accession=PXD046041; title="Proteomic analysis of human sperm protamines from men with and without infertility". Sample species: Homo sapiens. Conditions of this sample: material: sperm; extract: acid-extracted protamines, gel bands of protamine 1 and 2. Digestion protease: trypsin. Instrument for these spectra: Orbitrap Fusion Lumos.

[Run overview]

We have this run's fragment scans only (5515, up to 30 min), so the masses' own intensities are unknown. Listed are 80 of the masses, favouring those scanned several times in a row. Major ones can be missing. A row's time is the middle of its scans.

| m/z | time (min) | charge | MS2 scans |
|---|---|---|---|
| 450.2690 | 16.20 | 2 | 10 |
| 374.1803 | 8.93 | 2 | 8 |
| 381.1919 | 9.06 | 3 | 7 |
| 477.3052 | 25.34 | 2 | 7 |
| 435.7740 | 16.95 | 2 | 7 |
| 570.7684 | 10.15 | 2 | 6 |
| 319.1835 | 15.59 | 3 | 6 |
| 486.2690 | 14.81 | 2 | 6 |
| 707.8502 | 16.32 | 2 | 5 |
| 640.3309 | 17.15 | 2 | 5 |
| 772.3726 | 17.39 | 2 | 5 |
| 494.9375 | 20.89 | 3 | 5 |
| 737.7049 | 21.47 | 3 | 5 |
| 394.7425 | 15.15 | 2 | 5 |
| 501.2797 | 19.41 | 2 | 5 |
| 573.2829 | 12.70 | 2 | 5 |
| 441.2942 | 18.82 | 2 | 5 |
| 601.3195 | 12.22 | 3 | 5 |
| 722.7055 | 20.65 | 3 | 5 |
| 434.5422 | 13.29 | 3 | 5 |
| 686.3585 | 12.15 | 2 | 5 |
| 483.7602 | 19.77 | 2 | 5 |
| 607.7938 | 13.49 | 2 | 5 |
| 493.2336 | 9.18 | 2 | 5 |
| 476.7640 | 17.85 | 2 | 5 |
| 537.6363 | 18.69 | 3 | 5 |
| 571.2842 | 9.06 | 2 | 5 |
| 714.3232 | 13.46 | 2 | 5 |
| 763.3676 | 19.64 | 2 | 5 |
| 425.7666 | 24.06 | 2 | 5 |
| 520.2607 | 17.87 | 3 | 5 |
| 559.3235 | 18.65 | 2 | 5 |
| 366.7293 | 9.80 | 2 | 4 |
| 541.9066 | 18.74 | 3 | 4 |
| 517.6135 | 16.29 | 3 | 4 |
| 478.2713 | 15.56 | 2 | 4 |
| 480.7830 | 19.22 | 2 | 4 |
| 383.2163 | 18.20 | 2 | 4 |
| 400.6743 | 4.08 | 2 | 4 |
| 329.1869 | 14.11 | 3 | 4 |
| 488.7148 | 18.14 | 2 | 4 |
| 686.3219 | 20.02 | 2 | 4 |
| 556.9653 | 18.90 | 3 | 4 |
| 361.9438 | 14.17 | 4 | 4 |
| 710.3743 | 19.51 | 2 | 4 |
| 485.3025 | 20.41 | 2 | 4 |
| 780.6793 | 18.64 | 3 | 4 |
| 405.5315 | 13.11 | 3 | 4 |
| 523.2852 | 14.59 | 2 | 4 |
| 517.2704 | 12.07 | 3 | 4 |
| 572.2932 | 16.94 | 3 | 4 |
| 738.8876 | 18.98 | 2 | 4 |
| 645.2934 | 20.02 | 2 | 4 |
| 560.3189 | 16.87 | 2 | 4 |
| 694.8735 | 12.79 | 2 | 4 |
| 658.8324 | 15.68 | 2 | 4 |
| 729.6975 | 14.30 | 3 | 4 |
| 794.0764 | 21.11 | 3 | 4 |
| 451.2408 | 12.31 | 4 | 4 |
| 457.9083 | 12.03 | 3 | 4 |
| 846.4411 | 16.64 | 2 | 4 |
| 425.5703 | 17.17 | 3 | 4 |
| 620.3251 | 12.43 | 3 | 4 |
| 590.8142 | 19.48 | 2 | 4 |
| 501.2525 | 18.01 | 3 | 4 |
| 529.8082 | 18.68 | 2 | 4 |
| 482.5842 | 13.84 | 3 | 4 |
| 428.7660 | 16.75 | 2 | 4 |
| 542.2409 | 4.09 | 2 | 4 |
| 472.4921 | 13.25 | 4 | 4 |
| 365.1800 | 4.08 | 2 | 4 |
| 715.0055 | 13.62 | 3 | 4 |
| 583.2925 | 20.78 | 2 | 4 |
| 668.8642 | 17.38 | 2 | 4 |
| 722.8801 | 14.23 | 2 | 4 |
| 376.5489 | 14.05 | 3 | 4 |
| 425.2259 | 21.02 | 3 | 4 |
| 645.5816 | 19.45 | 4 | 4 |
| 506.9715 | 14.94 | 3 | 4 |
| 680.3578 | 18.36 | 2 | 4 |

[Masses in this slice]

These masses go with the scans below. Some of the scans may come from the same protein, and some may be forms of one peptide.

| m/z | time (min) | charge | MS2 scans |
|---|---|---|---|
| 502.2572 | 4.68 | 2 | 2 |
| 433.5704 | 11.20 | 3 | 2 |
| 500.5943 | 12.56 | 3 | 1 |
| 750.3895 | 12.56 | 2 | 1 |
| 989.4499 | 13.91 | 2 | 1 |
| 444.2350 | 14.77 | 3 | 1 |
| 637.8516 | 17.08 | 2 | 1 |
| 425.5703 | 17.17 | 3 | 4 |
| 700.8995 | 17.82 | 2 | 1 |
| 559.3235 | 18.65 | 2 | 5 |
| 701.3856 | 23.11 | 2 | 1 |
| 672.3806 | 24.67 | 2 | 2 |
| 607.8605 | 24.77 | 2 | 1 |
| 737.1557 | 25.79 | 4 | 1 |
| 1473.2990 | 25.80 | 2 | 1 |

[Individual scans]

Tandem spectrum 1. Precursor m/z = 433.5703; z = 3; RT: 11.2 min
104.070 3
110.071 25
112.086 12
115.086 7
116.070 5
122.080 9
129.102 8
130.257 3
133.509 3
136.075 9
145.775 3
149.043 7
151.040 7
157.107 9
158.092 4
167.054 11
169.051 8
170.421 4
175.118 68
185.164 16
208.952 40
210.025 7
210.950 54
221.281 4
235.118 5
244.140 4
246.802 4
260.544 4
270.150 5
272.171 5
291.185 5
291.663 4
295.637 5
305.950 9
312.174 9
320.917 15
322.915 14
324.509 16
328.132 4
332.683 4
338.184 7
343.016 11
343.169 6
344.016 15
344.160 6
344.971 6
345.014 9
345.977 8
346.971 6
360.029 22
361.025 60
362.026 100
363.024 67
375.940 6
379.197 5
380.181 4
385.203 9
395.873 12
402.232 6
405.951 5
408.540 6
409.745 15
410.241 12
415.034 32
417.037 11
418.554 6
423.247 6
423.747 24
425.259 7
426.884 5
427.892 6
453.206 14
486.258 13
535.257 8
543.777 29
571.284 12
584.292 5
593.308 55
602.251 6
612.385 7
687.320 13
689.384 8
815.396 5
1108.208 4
Matched peaks: y1+ +R at 175.118 | y3+ +YD at 453.206 | y4++ +H at 295.637 | y5+ +P at 687.320 | y5++ at 344.160 | y7++ +RK at 486.258 | y7+++ at 324.509 | y8++ +D at 543.777 | y9++ +V at 593.308 | y9+++ at 395.873 | b5+ at 612.385 | b7++ +PH at 423.747 | y1-H2O+ at 157.107 | y1-NH3+ at 158.092 | y8-NH3++ at 535.257 | a2+ at 185.164 | precursor-NH3+++ at 427.892 | Imm-H at 110.071 | Imm-R-NH3 at 112.086 | Imm-Y at 136.075
Suggested sequence: LVDRKPHYDR
Reliability: 0.99
Source protein: Sperm axonemal maintenance protein CFAP97D1 (CFAP97D1, B2RV13)

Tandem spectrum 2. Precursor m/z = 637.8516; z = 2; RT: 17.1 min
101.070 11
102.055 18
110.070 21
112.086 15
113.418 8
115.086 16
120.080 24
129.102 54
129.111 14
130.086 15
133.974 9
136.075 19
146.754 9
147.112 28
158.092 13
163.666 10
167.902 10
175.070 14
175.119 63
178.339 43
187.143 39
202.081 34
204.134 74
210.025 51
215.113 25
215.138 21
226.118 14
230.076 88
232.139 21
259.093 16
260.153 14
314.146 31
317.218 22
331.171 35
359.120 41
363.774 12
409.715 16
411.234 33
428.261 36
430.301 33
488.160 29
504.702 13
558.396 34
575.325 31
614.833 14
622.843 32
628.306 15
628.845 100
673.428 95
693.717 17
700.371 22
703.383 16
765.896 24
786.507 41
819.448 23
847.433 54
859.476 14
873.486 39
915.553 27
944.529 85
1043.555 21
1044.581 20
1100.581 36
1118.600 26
Matched peaks: y1+ +R at 175.119 | y2+ +G at 232.139 | y4+ +PV at 428.261 | y5+ +F at 575.325 | y6+ +Q at 703.383 | y8+ +GL at 873.486 | y9+ +A at 944.529 | b2+ +SS at 175.070 | b3+ +R at 331.171 | b7+ at 700.371 | b8+ +F at 847.433 | b10+ +PV at 1043.555 | b11+ +G at 1100.581 | y1-NH3+ at 158.092 | y2-NH3+ at 215.113 | y4-NH3+ at 411.234 | b3-NH3+ at 314.146 | a8+ at 819.448 | precursor-H2O++ at 628.845 | Imm-Q at 101.070 | Imm-R-NH3 at 112.086 | Imm-F at 120.080 | Imm-R at 129.111
Suggested sequence: SSRAGLQFPVGR
Reliability: 0.99
Source protein: Histone H2A type 1-A (H2AC1, Q96QV6) (or a close relative)

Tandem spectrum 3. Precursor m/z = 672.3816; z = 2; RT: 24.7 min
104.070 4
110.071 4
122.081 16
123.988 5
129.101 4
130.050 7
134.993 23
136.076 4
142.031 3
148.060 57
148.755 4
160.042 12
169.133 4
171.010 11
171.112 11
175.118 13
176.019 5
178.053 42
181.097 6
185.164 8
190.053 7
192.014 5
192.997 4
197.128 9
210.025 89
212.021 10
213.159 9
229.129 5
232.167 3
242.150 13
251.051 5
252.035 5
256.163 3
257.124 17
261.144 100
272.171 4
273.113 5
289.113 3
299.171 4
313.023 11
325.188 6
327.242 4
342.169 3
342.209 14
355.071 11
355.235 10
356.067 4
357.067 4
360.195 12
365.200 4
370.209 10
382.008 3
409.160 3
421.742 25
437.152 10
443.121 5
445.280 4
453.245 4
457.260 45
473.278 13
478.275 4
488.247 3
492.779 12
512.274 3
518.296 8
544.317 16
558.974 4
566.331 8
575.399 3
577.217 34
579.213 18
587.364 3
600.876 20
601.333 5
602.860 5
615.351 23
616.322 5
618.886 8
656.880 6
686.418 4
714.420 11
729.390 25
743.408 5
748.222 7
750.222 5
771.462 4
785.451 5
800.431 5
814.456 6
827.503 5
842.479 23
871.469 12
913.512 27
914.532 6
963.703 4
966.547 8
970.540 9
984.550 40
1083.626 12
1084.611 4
Matched peaks: y1+ +E at 148.060 | y2+ +L at 261.144 | b2+ +IG at 171.112 | b3+ +A at 242.150 | b4+ +G at 299.171 | b5+ +A at 370.209 | b7+ +PV at 566.331 | b8+ +Y at 729.390 | b9+ +L at 842.479 | b10+ +A at 913.512 | b11+ +A at 984.550 | b12+ +V at 1083.626 | y1-H2O+ at 130.050 | y11-H2O+ at 1084.611 | b11-H2O+ at 966.547 | internal-LAA at 256.163 | internal-GAGA at 257.124 | internal-GAPV at 325.188 | internal-LAAV at 355.235 | internal-PVYL at 473.278 | internal-PVYLAA at 615.351 | Imm-Y at 136.076
Suggested sequence: IGAGAPVYLAAVLE
Reliability: 0.99
Source protein: Histone H2A type 1-A (H2AC1, Q96QV6)

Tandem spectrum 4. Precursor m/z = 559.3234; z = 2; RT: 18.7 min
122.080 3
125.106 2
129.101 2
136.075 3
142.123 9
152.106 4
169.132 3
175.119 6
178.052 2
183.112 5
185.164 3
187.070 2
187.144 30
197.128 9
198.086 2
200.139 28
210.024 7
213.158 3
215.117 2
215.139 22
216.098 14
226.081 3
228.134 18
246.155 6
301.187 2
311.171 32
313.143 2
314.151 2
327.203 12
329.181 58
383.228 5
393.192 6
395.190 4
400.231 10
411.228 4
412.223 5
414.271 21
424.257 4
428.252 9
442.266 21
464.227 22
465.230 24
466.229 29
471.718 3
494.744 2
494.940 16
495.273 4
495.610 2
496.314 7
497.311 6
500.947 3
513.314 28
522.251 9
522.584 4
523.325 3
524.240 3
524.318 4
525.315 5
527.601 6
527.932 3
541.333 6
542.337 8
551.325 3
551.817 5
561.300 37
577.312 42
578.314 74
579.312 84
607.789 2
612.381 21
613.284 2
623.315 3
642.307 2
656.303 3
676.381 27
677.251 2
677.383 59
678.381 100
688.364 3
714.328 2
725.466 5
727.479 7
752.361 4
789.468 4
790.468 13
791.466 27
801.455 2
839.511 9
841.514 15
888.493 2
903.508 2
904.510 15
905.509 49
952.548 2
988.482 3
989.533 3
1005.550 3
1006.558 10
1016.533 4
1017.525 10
Matched peaks: y1+ +R at 175.119 | y2+ +A at 246.155 | y3+ +M(ox) at 393.192 | y4+ +A at 464.227 | y5+ +I at 577.312 | y6+ +V at 676.381 | y7+ +L at 789.468 | y8+ +N at 903.508 | b2+ +LT at 215.139 | b3+ +N at 329.181 | b4+ +L at 442.266 | b5+ +V at 541.333 | y4-CH4SO+ at 400.231 | y5-CH4SO+ at 513.314 | y6-CH4SO+ at 612.381 | y7-CH4SO+ at 725.466 | y8-CH4SO+ at 839.511 | b2-H2O+ at 197.128 | b3-H2O+ at 311.171 | b4-H2O+ at 424.257 | b5-H2O+ at 523.325 | a2+ at 187.144 | a3+ at 301.187 | a4+ at 414.271 | internal-NLV at 327.203 | internal-TNLV at 428.252
Suggested sequence: LTNLVIAM(ox)AR
Reliability: 0.99
Source protein: A-kinase anchor protein 3 (AKAP3, O75969)

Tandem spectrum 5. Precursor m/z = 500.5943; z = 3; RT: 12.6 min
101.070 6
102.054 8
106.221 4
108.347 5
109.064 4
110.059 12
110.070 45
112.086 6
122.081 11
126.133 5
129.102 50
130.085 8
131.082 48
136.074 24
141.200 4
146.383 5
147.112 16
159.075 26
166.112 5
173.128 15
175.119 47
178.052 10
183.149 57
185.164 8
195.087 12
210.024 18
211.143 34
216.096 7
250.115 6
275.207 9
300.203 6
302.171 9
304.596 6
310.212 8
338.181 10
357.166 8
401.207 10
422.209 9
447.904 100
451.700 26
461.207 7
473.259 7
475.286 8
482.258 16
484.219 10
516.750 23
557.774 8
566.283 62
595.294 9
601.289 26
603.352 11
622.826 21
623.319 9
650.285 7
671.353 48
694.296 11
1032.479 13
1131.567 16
Matched peaks: y1+ +K at 147.112 | y2+ +K at 275.207 | y4+ +AE at 475.286 | y5+ +Q at 603.352 | y5++ at 302.171 | y9+ at 1032.479 | y9++ at 516.750 | y10+ +V at 1131.567 | y10++ at 566.283 | y11++ +I at 622.826 | y12++ +P at 671.353 | y12+++ at 447.904 | b2+ +SA at 159.075 | y1-H2O+ at 129.102 | y1-NH3+ at 130.085 | y7-NH3++ at 422.209 | y10-NH3++ at 557.774 | a2+ at 131.082 | internal-PIV at 310.212 | internal-PIVGD at 482.258 | Imm-Q at 101.070 | Imm-E at 102.054
Suggested sequence: SAPIVGDQEQAEKK
Reliability: 0.99
Source protein: A-kinase anchor protein 3 (AKAP3, O75969)

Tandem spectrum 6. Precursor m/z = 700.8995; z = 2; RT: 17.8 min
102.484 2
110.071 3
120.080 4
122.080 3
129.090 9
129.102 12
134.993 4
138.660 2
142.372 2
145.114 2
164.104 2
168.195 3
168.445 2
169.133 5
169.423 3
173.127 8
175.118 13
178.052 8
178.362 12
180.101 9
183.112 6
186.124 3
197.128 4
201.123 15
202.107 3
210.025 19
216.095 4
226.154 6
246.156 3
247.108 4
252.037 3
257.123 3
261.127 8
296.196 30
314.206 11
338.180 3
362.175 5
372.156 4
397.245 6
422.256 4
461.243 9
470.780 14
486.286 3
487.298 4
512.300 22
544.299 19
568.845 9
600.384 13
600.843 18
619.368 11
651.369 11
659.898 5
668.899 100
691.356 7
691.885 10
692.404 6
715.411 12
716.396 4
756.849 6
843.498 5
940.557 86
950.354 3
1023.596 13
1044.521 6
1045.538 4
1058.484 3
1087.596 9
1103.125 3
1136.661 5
Matched peaks: y1+ +R at 175.118 | y2+ +A at 246.156 | y4+ +QL at 487.298 | y5+ +I at 600.384 | y6+ +D at 715.411 | y7+ +K at 843.498 | y7++ at 422.256 | y8+ +P at 940.557 | y8++ at 470.780 | y9+ +M(ox) at 1087.596 | y9++ at 544.299 | y10++ +I at 600.843 | y11++ +T at 651.369 | b2+ +VT at 201.123 | b3+ +I at 314.206 | b4+ +M(ox) at 461.243 | y9-CH4SO+ at 1023.596 | y9-CH4SO++ at 512.300 | y10-CH4SO++ at 568.845 | y11-CH4SO++ at 619.368 | b2-H2O+ at 183.112 | b3-H2O+ at 296.196 | b4-CH4SO+ at 397.245 | a2+ at 173.127 | precursor-CH4SO++ at 668.899 | precursor-H2O++ at 691.885 | internal-PK at 226.154 | internal-IM(ox) at 261.127 | internal-TIM(ox) at 362.175
Suggested sequence: VTIM(ox)PKDIQLAR
Reliability: 0.99
Source protein: Histone H3.3 (H3-3A, P84243) (or a close relative)

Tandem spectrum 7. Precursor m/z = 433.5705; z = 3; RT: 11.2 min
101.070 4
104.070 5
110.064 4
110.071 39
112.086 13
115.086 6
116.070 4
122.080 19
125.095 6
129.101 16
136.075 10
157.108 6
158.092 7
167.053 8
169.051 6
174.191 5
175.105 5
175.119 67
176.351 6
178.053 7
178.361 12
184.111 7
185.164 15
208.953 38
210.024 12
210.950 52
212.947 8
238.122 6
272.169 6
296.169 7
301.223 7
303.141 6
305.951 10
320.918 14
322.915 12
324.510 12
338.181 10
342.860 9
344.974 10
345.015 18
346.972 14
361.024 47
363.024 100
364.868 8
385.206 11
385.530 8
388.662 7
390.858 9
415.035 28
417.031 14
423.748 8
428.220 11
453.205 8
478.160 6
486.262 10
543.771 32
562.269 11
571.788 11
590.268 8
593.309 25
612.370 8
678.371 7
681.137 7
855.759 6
The same precursor as scan 1 and at about the same time. Recurring here: scan 1's b7++, y1+, y3+, y7++, y7+++, y8++ and y9++.
Matched peaks: y1+ +R at 175.119 | y3+ +YD at 453.205 | y4+ +H at 590.268 | y7++ +RKP at 486.262 | y7+++ at 324.510 | y8++ +D at 543.771 | y9++ +V at 593.309 | b7++ at 423.748 | y1-H2O+ at 157.108 | y1-NH3+ at 158.092 | a2+ at 185.164 | Imm-H at 110.071 | Imm-R-NH3 at 112.086 | Imm-Y at 136.075
Suggested sequence: LVDRKPHYDR
Reliability: 0.99
Source protein: Sperm axonemal maintenance protein CFAP97D1 (CFAP97D1, B2RV13)

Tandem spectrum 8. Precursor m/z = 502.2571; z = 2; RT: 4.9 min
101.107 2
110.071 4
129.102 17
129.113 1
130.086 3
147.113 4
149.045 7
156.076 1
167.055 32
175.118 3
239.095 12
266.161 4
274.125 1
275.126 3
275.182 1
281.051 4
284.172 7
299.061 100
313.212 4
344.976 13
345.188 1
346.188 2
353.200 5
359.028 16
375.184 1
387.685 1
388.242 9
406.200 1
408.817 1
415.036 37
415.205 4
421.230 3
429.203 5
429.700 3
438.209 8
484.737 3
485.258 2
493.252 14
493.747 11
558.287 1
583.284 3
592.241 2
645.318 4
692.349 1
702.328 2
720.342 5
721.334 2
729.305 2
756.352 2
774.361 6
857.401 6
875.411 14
Matched peaks: y1+ +K at 147.113 | y2+ +H at 284.172 | y3+ +H at 421.230 | y4+ +H at 558.287 | y5+ +S at 645.318 | y6+ +E at 774.361 | y6++ at 387.685 | y7+ +T at 875.411 | y7++ at 438.209 | b5+ at 583.284 | b6+ +H at 720.342 | b7+ +H at 857.401 | b7++ at 429.203 | y1-H2O+ at 129.102 | y1-NH3+ at 130.086 | y2-H2O+ at 266.161 | y6-H2O+ at 756.352 | y7-NH3++ at 429.700 | b6-H2O+ at 702.328 | a1+ at 101.107 | a6+ at 692.349 | precursor-H2O++ at 493.252 | precursor-NH3++ at 493.747 | Imm-H at 110.071
Suggested sequence: KTESHHHK
Reliability: 0.99
Source protein: Histone H2A type 1-A (H2AC1, Q96QV6)

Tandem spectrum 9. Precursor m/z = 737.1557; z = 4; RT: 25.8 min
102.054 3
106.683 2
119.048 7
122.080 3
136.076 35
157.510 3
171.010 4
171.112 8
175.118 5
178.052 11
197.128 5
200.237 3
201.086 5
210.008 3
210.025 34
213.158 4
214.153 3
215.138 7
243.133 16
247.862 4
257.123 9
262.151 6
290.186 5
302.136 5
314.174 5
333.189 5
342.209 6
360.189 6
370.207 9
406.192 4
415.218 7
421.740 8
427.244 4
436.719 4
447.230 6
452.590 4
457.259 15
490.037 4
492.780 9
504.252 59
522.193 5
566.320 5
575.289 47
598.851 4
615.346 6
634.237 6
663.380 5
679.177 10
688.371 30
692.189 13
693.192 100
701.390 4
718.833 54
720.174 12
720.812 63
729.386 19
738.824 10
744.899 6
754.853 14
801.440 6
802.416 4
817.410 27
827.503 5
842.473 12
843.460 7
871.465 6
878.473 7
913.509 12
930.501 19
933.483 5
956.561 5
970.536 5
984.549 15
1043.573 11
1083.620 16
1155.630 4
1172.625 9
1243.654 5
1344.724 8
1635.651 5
Relative to scan 3, this peptide measures about 1601.85 Da heavier. Shared peaks include that scan's b2+, b5+, b7+, b8+, b9+, b10+, b11+ and b12+.
Matched peaks: y1+ +R at 175.118 | y2+ +S at 262.151 | y3+ +A at 333.189 | y4+ +N at 447.230 | y5+ +G at 504.252 | y6+ +A at 575.289 | y7+ +L at 688.371 | y8+ +E at 817.410 | y9+ +L at 930.501 | y10+ +I at 1043.573 | y11+ +E at 1172.625 | y12+ +A at 1243.654 | y13+ +T at 1344.724 | b2+ +IG at 171.112 | b5+ +AGA at 370.207 | b7+ +PV at 566.320 | b8+ +Y at 729.386 | b9+ +L at 842.473 | b10+ +A at 913.509 | b11+ +A at 984.549 | b12+ +V at 1083.620 | y15-NH3++ at 802.416 | a3+ at 214.153 | a5+ at 342.209 | internal-GAGA at 257.123 | internal-TAE at 302.136 | internal-PVY at 360.189 | internal-LEY at 406.192 | internal-LTAE at 415.218 | internal-PVYLAA at 615.346 | Imm-E at 102.054 | Imm-Y at 136.076
Suggested sequence: IGAGAPVYLAAVLEYLTAEILELAGNASR
Reliability: 0.99
Source protein: Histone H2A type 1-A (H2AC1, Q96QV6)

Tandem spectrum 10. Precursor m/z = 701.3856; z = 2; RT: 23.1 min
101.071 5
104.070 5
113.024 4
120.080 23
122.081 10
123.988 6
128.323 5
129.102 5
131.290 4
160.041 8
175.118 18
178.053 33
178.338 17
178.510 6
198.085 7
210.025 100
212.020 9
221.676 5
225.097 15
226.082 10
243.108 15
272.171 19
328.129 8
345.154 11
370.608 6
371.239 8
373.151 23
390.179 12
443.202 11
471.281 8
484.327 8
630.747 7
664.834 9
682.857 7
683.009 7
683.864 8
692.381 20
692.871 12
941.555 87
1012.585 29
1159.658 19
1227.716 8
Matched peaks: y1+ +R at 175.118 | y2+ +P at 272.171 | y3+ +V at 371.239 | y4+ +L at 484.327 | y8+ at 941.555 | y8++ at 471.281 | y9+ +A at 1012.585 | y10+ +F at 1159.658 | b2+ +QN at 243.108 | b3+ +F at 390.179 | b2-H2O+ at 225.097 | b2-NH3+ at 226.082 | b3-NH3+ at 373.151 | b4-H2O+ at 443.202 | a1+ at 101.071 | precursor-H2O++ at 692.381 | precursor-NH3++ at 692.871 | Imm-F at 120.080
Suggested sequence: QNFAPFNVLVPR
Reliability: 0.99
Source protein: Ciliary microtubule-associated protein 3 (CIMAP3, Q8TCI5)

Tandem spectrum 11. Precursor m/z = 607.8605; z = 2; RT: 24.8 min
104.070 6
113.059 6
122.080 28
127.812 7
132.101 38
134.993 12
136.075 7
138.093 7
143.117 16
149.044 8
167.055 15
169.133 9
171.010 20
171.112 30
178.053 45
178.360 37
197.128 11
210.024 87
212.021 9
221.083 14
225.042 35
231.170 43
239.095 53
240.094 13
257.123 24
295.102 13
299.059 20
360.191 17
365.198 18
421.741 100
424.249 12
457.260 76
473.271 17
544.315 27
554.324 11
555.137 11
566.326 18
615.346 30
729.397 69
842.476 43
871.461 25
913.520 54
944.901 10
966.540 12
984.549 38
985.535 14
Relative to scan 3, the neutral mass is about 129.04 Da lighter. Shared peaks include scan 3's b2+, b7+, b8+, b9+, b10+ and b11+. Moved by the same mass: scan 3's y2+ to 132.101 (y1+ here).
Matched peaks: y1+ +L at 132.101 | y2+ +V at 231.170 | b2+ +IG at 171.112 | b7+ at 566.326 | b8+ +Y at 729.397 | b9+ +L at 842.476 | b10+ +A at 913.520 | b11+ +A at 984.549 | b11-H2O+ at 966.540 | a2+ at 143.117 | internal-GAGA at 257.123 | internal-PVY at 360.191 | internal-PVYLA at 544.315 | internal-PVYLAA at 615.346 | Imm-Y at 136.075
Suggested sequence: IGAGAPVYLAAVL
Reliability: 0.99
Source protein: Histone H2A type 1-A (H2AC1, Q96QV6)

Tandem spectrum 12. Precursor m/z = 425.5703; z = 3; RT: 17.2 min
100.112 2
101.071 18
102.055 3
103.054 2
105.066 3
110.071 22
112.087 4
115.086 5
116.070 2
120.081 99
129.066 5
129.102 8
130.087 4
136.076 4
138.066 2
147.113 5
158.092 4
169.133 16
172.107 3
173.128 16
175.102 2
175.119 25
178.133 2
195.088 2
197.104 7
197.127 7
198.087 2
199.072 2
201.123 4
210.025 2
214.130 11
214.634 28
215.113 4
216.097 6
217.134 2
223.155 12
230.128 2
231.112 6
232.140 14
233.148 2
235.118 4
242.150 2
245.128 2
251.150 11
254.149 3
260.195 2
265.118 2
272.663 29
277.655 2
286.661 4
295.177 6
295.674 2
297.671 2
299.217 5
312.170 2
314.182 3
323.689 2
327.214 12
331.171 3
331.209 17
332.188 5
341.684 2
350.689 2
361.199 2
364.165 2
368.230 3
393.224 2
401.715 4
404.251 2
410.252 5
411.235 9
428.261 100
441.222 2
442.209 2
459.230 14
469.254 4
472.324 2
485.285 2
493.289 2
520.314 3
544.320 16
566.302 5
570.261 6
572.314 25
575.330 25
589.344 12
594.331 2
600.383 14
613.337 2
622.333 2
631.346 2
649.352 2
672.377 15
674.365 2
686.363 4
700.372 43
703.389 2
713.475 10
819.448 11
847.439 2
The same neutral mass as scan 2, at another charge and at about the same time. The peaks in common include scan 2's b3+, b7+, b8+, y1+, y2+, y4+, y5+ and y6+.
Matched peaks: y1+ +R at 175.119 | y2+ +G at 232.140 | y3+ +V at 331.209 | y4+ +P at 428.261 | y4++ at 214.634 | y5+ +F at 575.330 | y6+ +Q at 703.389 | y11++ at 594.331 | b3+ +SSR at 331.171 | b5+ +AG at 459.230 | b6+ +L at 572.314 | b6++ at 286.661 | b7+ +Q at 700.372 | b7++ at 350.689 | b8+ +F at 847.439 | y1-NH3+ at 158.092 | y2-H2O+ at 214.130 | y2-NH3+ at 215.113 | y3-NH3+ at 314.182 | y4-H2O+ at 410.252 | y4-NH3+ at 411.235 | y6-NH3+ at 686.363 | b5-H2O+ at 441.222 | b6-H2O++ at 277.655 | b7-H2O++ at 341.684 | a6+ at 544.320 | a7+ at 672.377 | a8+ at 819.448 | internal-AG at 129.066 | internal-PV-CO at 169.133 | internal-PV at 197.127 | internal-FP-CO at 217.134 | internal-LQ at 242.150 | internal-FP at 245.128 | internal-PVG at 254.149 | Imm-Q at 101.071 | Imm-R-NH3 at 112.087 | Imm-F at 120.081
Suggested sequence: SSRAGLQFPVGR
Reliability: 0.99
Source protein: Histone H2A type 1-A (H2AC1, Q96QV6) (or a close relative)

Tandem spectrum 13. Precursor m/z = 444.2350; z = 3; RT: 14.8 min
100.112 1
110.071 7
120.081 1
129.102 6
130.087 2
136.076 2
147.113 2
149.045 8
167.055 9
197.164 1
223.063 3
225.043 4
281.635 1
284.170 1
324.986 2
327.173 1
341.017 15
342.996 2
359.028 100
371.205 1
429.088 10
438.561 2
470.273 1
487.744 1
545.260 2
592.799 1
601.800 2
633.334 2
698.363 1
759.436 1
Matched peaks: y1+ +K at 147.113 | y2+ +H at 284.170 | y3+ +S at 371.205 | y4+ +V at 470.273 | y5+ +Y at 633.334 | y8++ +FGH at 487.744 | y9++ +D at 545.260 | y10++ +L at 601.800 | b6+ at 698.363 | b10++ at 592.799 | y1-H2O+ at 129.102 | y1-NH3+ at 130.087 | precursor-NH3+++ at 438.561 | Imm-H at 110.071 | Imm-F at 120.081 | Imm-Y at 136.076
Suggested sequence: KLDFGHYVSHK
Reliability: 0.99
Source protein: Sperm axonemal maintenance protein CFAP97D1 (CFAP97D1, B2RV13)

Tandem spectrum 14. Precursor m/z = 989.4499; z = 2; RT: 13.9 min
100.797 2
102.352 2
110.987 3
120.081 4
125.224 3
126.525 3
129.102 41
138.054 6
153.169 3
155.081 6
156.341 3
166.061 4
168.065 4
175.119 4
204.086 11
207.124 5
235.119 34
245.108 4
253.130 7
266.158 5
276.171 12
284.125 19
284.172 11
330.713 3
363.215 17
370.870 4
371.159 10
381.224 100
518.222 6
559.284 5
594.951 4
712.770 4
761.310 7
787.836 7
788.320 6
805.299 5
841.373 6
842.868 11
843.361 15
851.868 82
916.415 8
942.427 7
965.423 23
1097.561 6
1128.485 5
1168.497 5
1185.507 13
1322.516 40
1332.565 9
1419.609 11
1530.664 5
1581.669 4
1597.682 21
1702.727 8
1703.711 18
Matched peaks: y2+ +HK at 284.172 | y3+ +P at 381.224 | y8+ at 841.373 | y9+ +T at 942.427 | y11+ +GE at 1128.485 | y12+ +G at 1185.507 | y13+ +F at 1332.565 | y14+ +S at 1419.609 | y17+ +PGE at 1702.727 | y17++ at 851.868 | b2+ +FK at 276.171 | b5+ +PGE at 559.284 | b16+ at 1597.682 | y1-H2O+ at 129.102 | y3-H2O+ at 363.215 | y12-NH3+ at 1168.497 | y15-H2O+ at 1530.664 | y17-H2O++ at 842.868 | y17-NH3++ at 843.361 | internal-PG at 155.081 | internal-PH-CO at 207.124 | internal-PH at 235.119 | internal-PGE at 284.125 | internal-PGES at 371.159 | internal-PGESF at 518.222 | Imm-F at 120.081
Suggested sequence: FKPGESFGGETSNSGDPHK
Reliability: 0.99
Source protein: A-kinase anchor protein 3 (AKAP3, O75969)

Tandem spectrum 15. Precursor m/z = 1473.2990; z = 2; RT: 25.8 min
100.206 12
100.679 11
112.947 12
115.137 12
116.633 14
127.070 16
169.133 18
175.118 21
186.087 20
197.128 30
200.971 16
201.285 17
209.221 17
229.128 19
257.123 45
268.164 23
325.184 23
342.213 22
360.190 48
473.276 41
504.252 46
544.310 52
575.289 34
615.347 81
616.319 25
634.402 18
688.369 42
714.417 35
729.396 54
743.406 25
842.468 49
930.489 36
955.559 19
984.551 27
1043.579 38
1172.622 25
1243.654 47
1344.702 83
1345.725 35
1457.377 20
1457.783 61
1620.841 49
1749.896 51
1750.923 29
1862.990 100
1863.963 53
Same neutral mass as scan 9, at another charge and at about the same time. Shared peaks include scan 9's y5+, y6+, y7+, y9+, y10+, y11+, y12+ and y13+.
Matched peaks: y1+ +R at 175.118 | y5+ at 504.252 | y6+ +A at 575.289 | y7+ +L at 688.369 | y9+ +LE at 930.489 | y10+ +I at 1043.579 | y11+ +E at 1172.622 | y12+ +A at 1243.654 | y13+ +T at 1344.702 | y14+ +L at 1457.783 | y15+ +Y at 1620.841 | y16+ +E at 1749.896 | y17+ +L at 1862.990 | b8+ at 729.396 | b9+ +L at 842.468 | b11+ +AA at 984.551 | internal-PV-CO at 169.133 | internal-NA at 186.087 | internal-PV at 197.128 | internal-GAGA at 257.123 | internal-APV at 268.164 | internal-GAPV at 325.184 | internal-PVY at 360.190 | internal-PVYL at 473.276 | internal-PVYLA at 544.310 | internal-PVYLAA at 615.347
Suggested sequence: IGAGAPVYLAAVLEYLTAEILELAGNASR
Reliability: 0.99
Source protein: Histone H2A type 1-A (H2AC1, Q96QV6)

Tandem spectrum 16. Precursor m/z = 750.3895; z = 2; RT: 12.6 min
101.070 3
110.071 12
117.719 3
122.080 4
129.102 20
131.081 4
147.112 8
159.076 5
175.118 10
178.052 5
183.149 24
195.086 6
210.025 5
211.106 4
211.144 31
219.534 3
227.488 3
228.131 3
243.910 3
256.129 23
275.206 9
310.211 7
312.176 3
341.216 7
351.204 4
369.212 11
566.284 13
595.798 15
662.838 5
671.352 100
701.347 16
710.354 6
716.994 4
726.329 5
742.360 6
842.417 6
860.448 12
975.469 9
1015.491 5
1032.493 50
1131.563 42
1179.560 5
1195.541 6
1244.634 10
The same neutral mass as scan 5, at another charge and at about the same time. Recurring here: scan 5's b2+, y1+, y2+, y9+, y10+, y10++ and y12++.
Matched peaks: y1+ +K at 147.112 | y2+ +K at 275.206 | y7+ at 860.448 | y8+ +D at 975.469 | y9+ +G at 1032.493 | y10+ +V at 1131.563 | y10++ at 566.284 | y11+ +I at 1244.634 | y12++ +P at 671.352 | b2+ +SA at 159.076 | b3+ +P at 256.129 | b4+ +I at 369.212 | y1-H2O+ at 129.102 | y12-NH3++ at 662.838 | b4-H2O+ at 351.204 | a2+ at 131.081 | a3+ at 228.131 | a4+ at 341.216 | internal-PI-CO at 183.149 | internal-PI at 211.144 | internal-PIV at 310.211 | Imm-Q at 101.070
Suggested sequence: SAPIVGDQEQAEKK
Reliability: 0.99
Source protein: A-kinase anchor protein 3 (AKAP3, O75969)

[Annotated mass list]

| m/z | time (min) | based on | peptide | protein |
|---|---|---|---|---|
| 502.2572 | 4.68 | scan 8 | KTESHHHK | H2AC1 |
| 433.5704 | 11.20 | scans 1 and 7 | LVDRKPHYDR | CFAP97D1 |
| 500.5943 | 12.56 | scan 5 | SAPIVGDQEQAEKK | AKAP3 |
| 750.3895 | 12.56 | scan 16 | SAPIVGDQEQAEKK | AKAP3 |
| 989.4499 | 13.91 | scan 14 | FKPGESFGGETSNSGDPHK | AKAP3 |
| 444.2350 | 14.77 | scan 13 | KLDFGHYVSHK | CFAP97D1 |
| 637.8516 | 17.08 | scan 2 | SSRAGLQFPVGR | H2AC1 (or a close relative) |
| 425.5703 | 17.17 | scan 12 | SSRAGLQFPVGR | H2AC1 (or a close relative) |
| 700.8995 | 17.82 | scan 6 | VTIM(ox)PKDIQLAR | H3-3A (or a close relative) |
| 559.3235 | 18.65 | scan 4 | LTNLVIAM(ox)AR | AKAP3 |
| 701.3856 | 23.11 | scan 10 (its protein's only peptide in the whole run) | QNFAPFNVLVPR | CIMAP3 (rests on one peptide) |
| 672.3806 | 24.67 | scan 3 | IGAGAPVYLAAVLE | H2AC1 |
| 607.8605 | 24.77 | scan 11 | IGAGAPVYLAAVL | H2AC1 |
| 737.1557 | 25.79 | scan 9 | IGAGAPVYLAAVLEYLTAEILELAGNASR | H2AC1 |
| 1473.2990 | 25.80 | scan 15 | IGAGAPVYLAAVLEYLTAEILELAGNASR | H2AC1 |

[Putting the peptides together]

- Scans 1, 7 and 13: 2 peptides of Sperm axonemal maintenance protein CFAP97D1 (CFAP97D1, B2RV13). These scans cover residues 26-36 and 129-138 of its 164 residues.
- Scans 2, 3, 8, 9, 11, 12 and 15: 5 peptides of Histone H2A type 1-A (H2AC1, Q96QV6). These scans cover residues 19-30, 44-72 and 120-127 of its 131 residues. 1 of the peptides could also come from a close relative.
- Scans 4, 5, 14 and 16: 3 peptides of A-kinase anchor protein 3 (AKAP3, O75969). These scans cover residues 61-79, 131-140 and 575-588 of its 853 residues.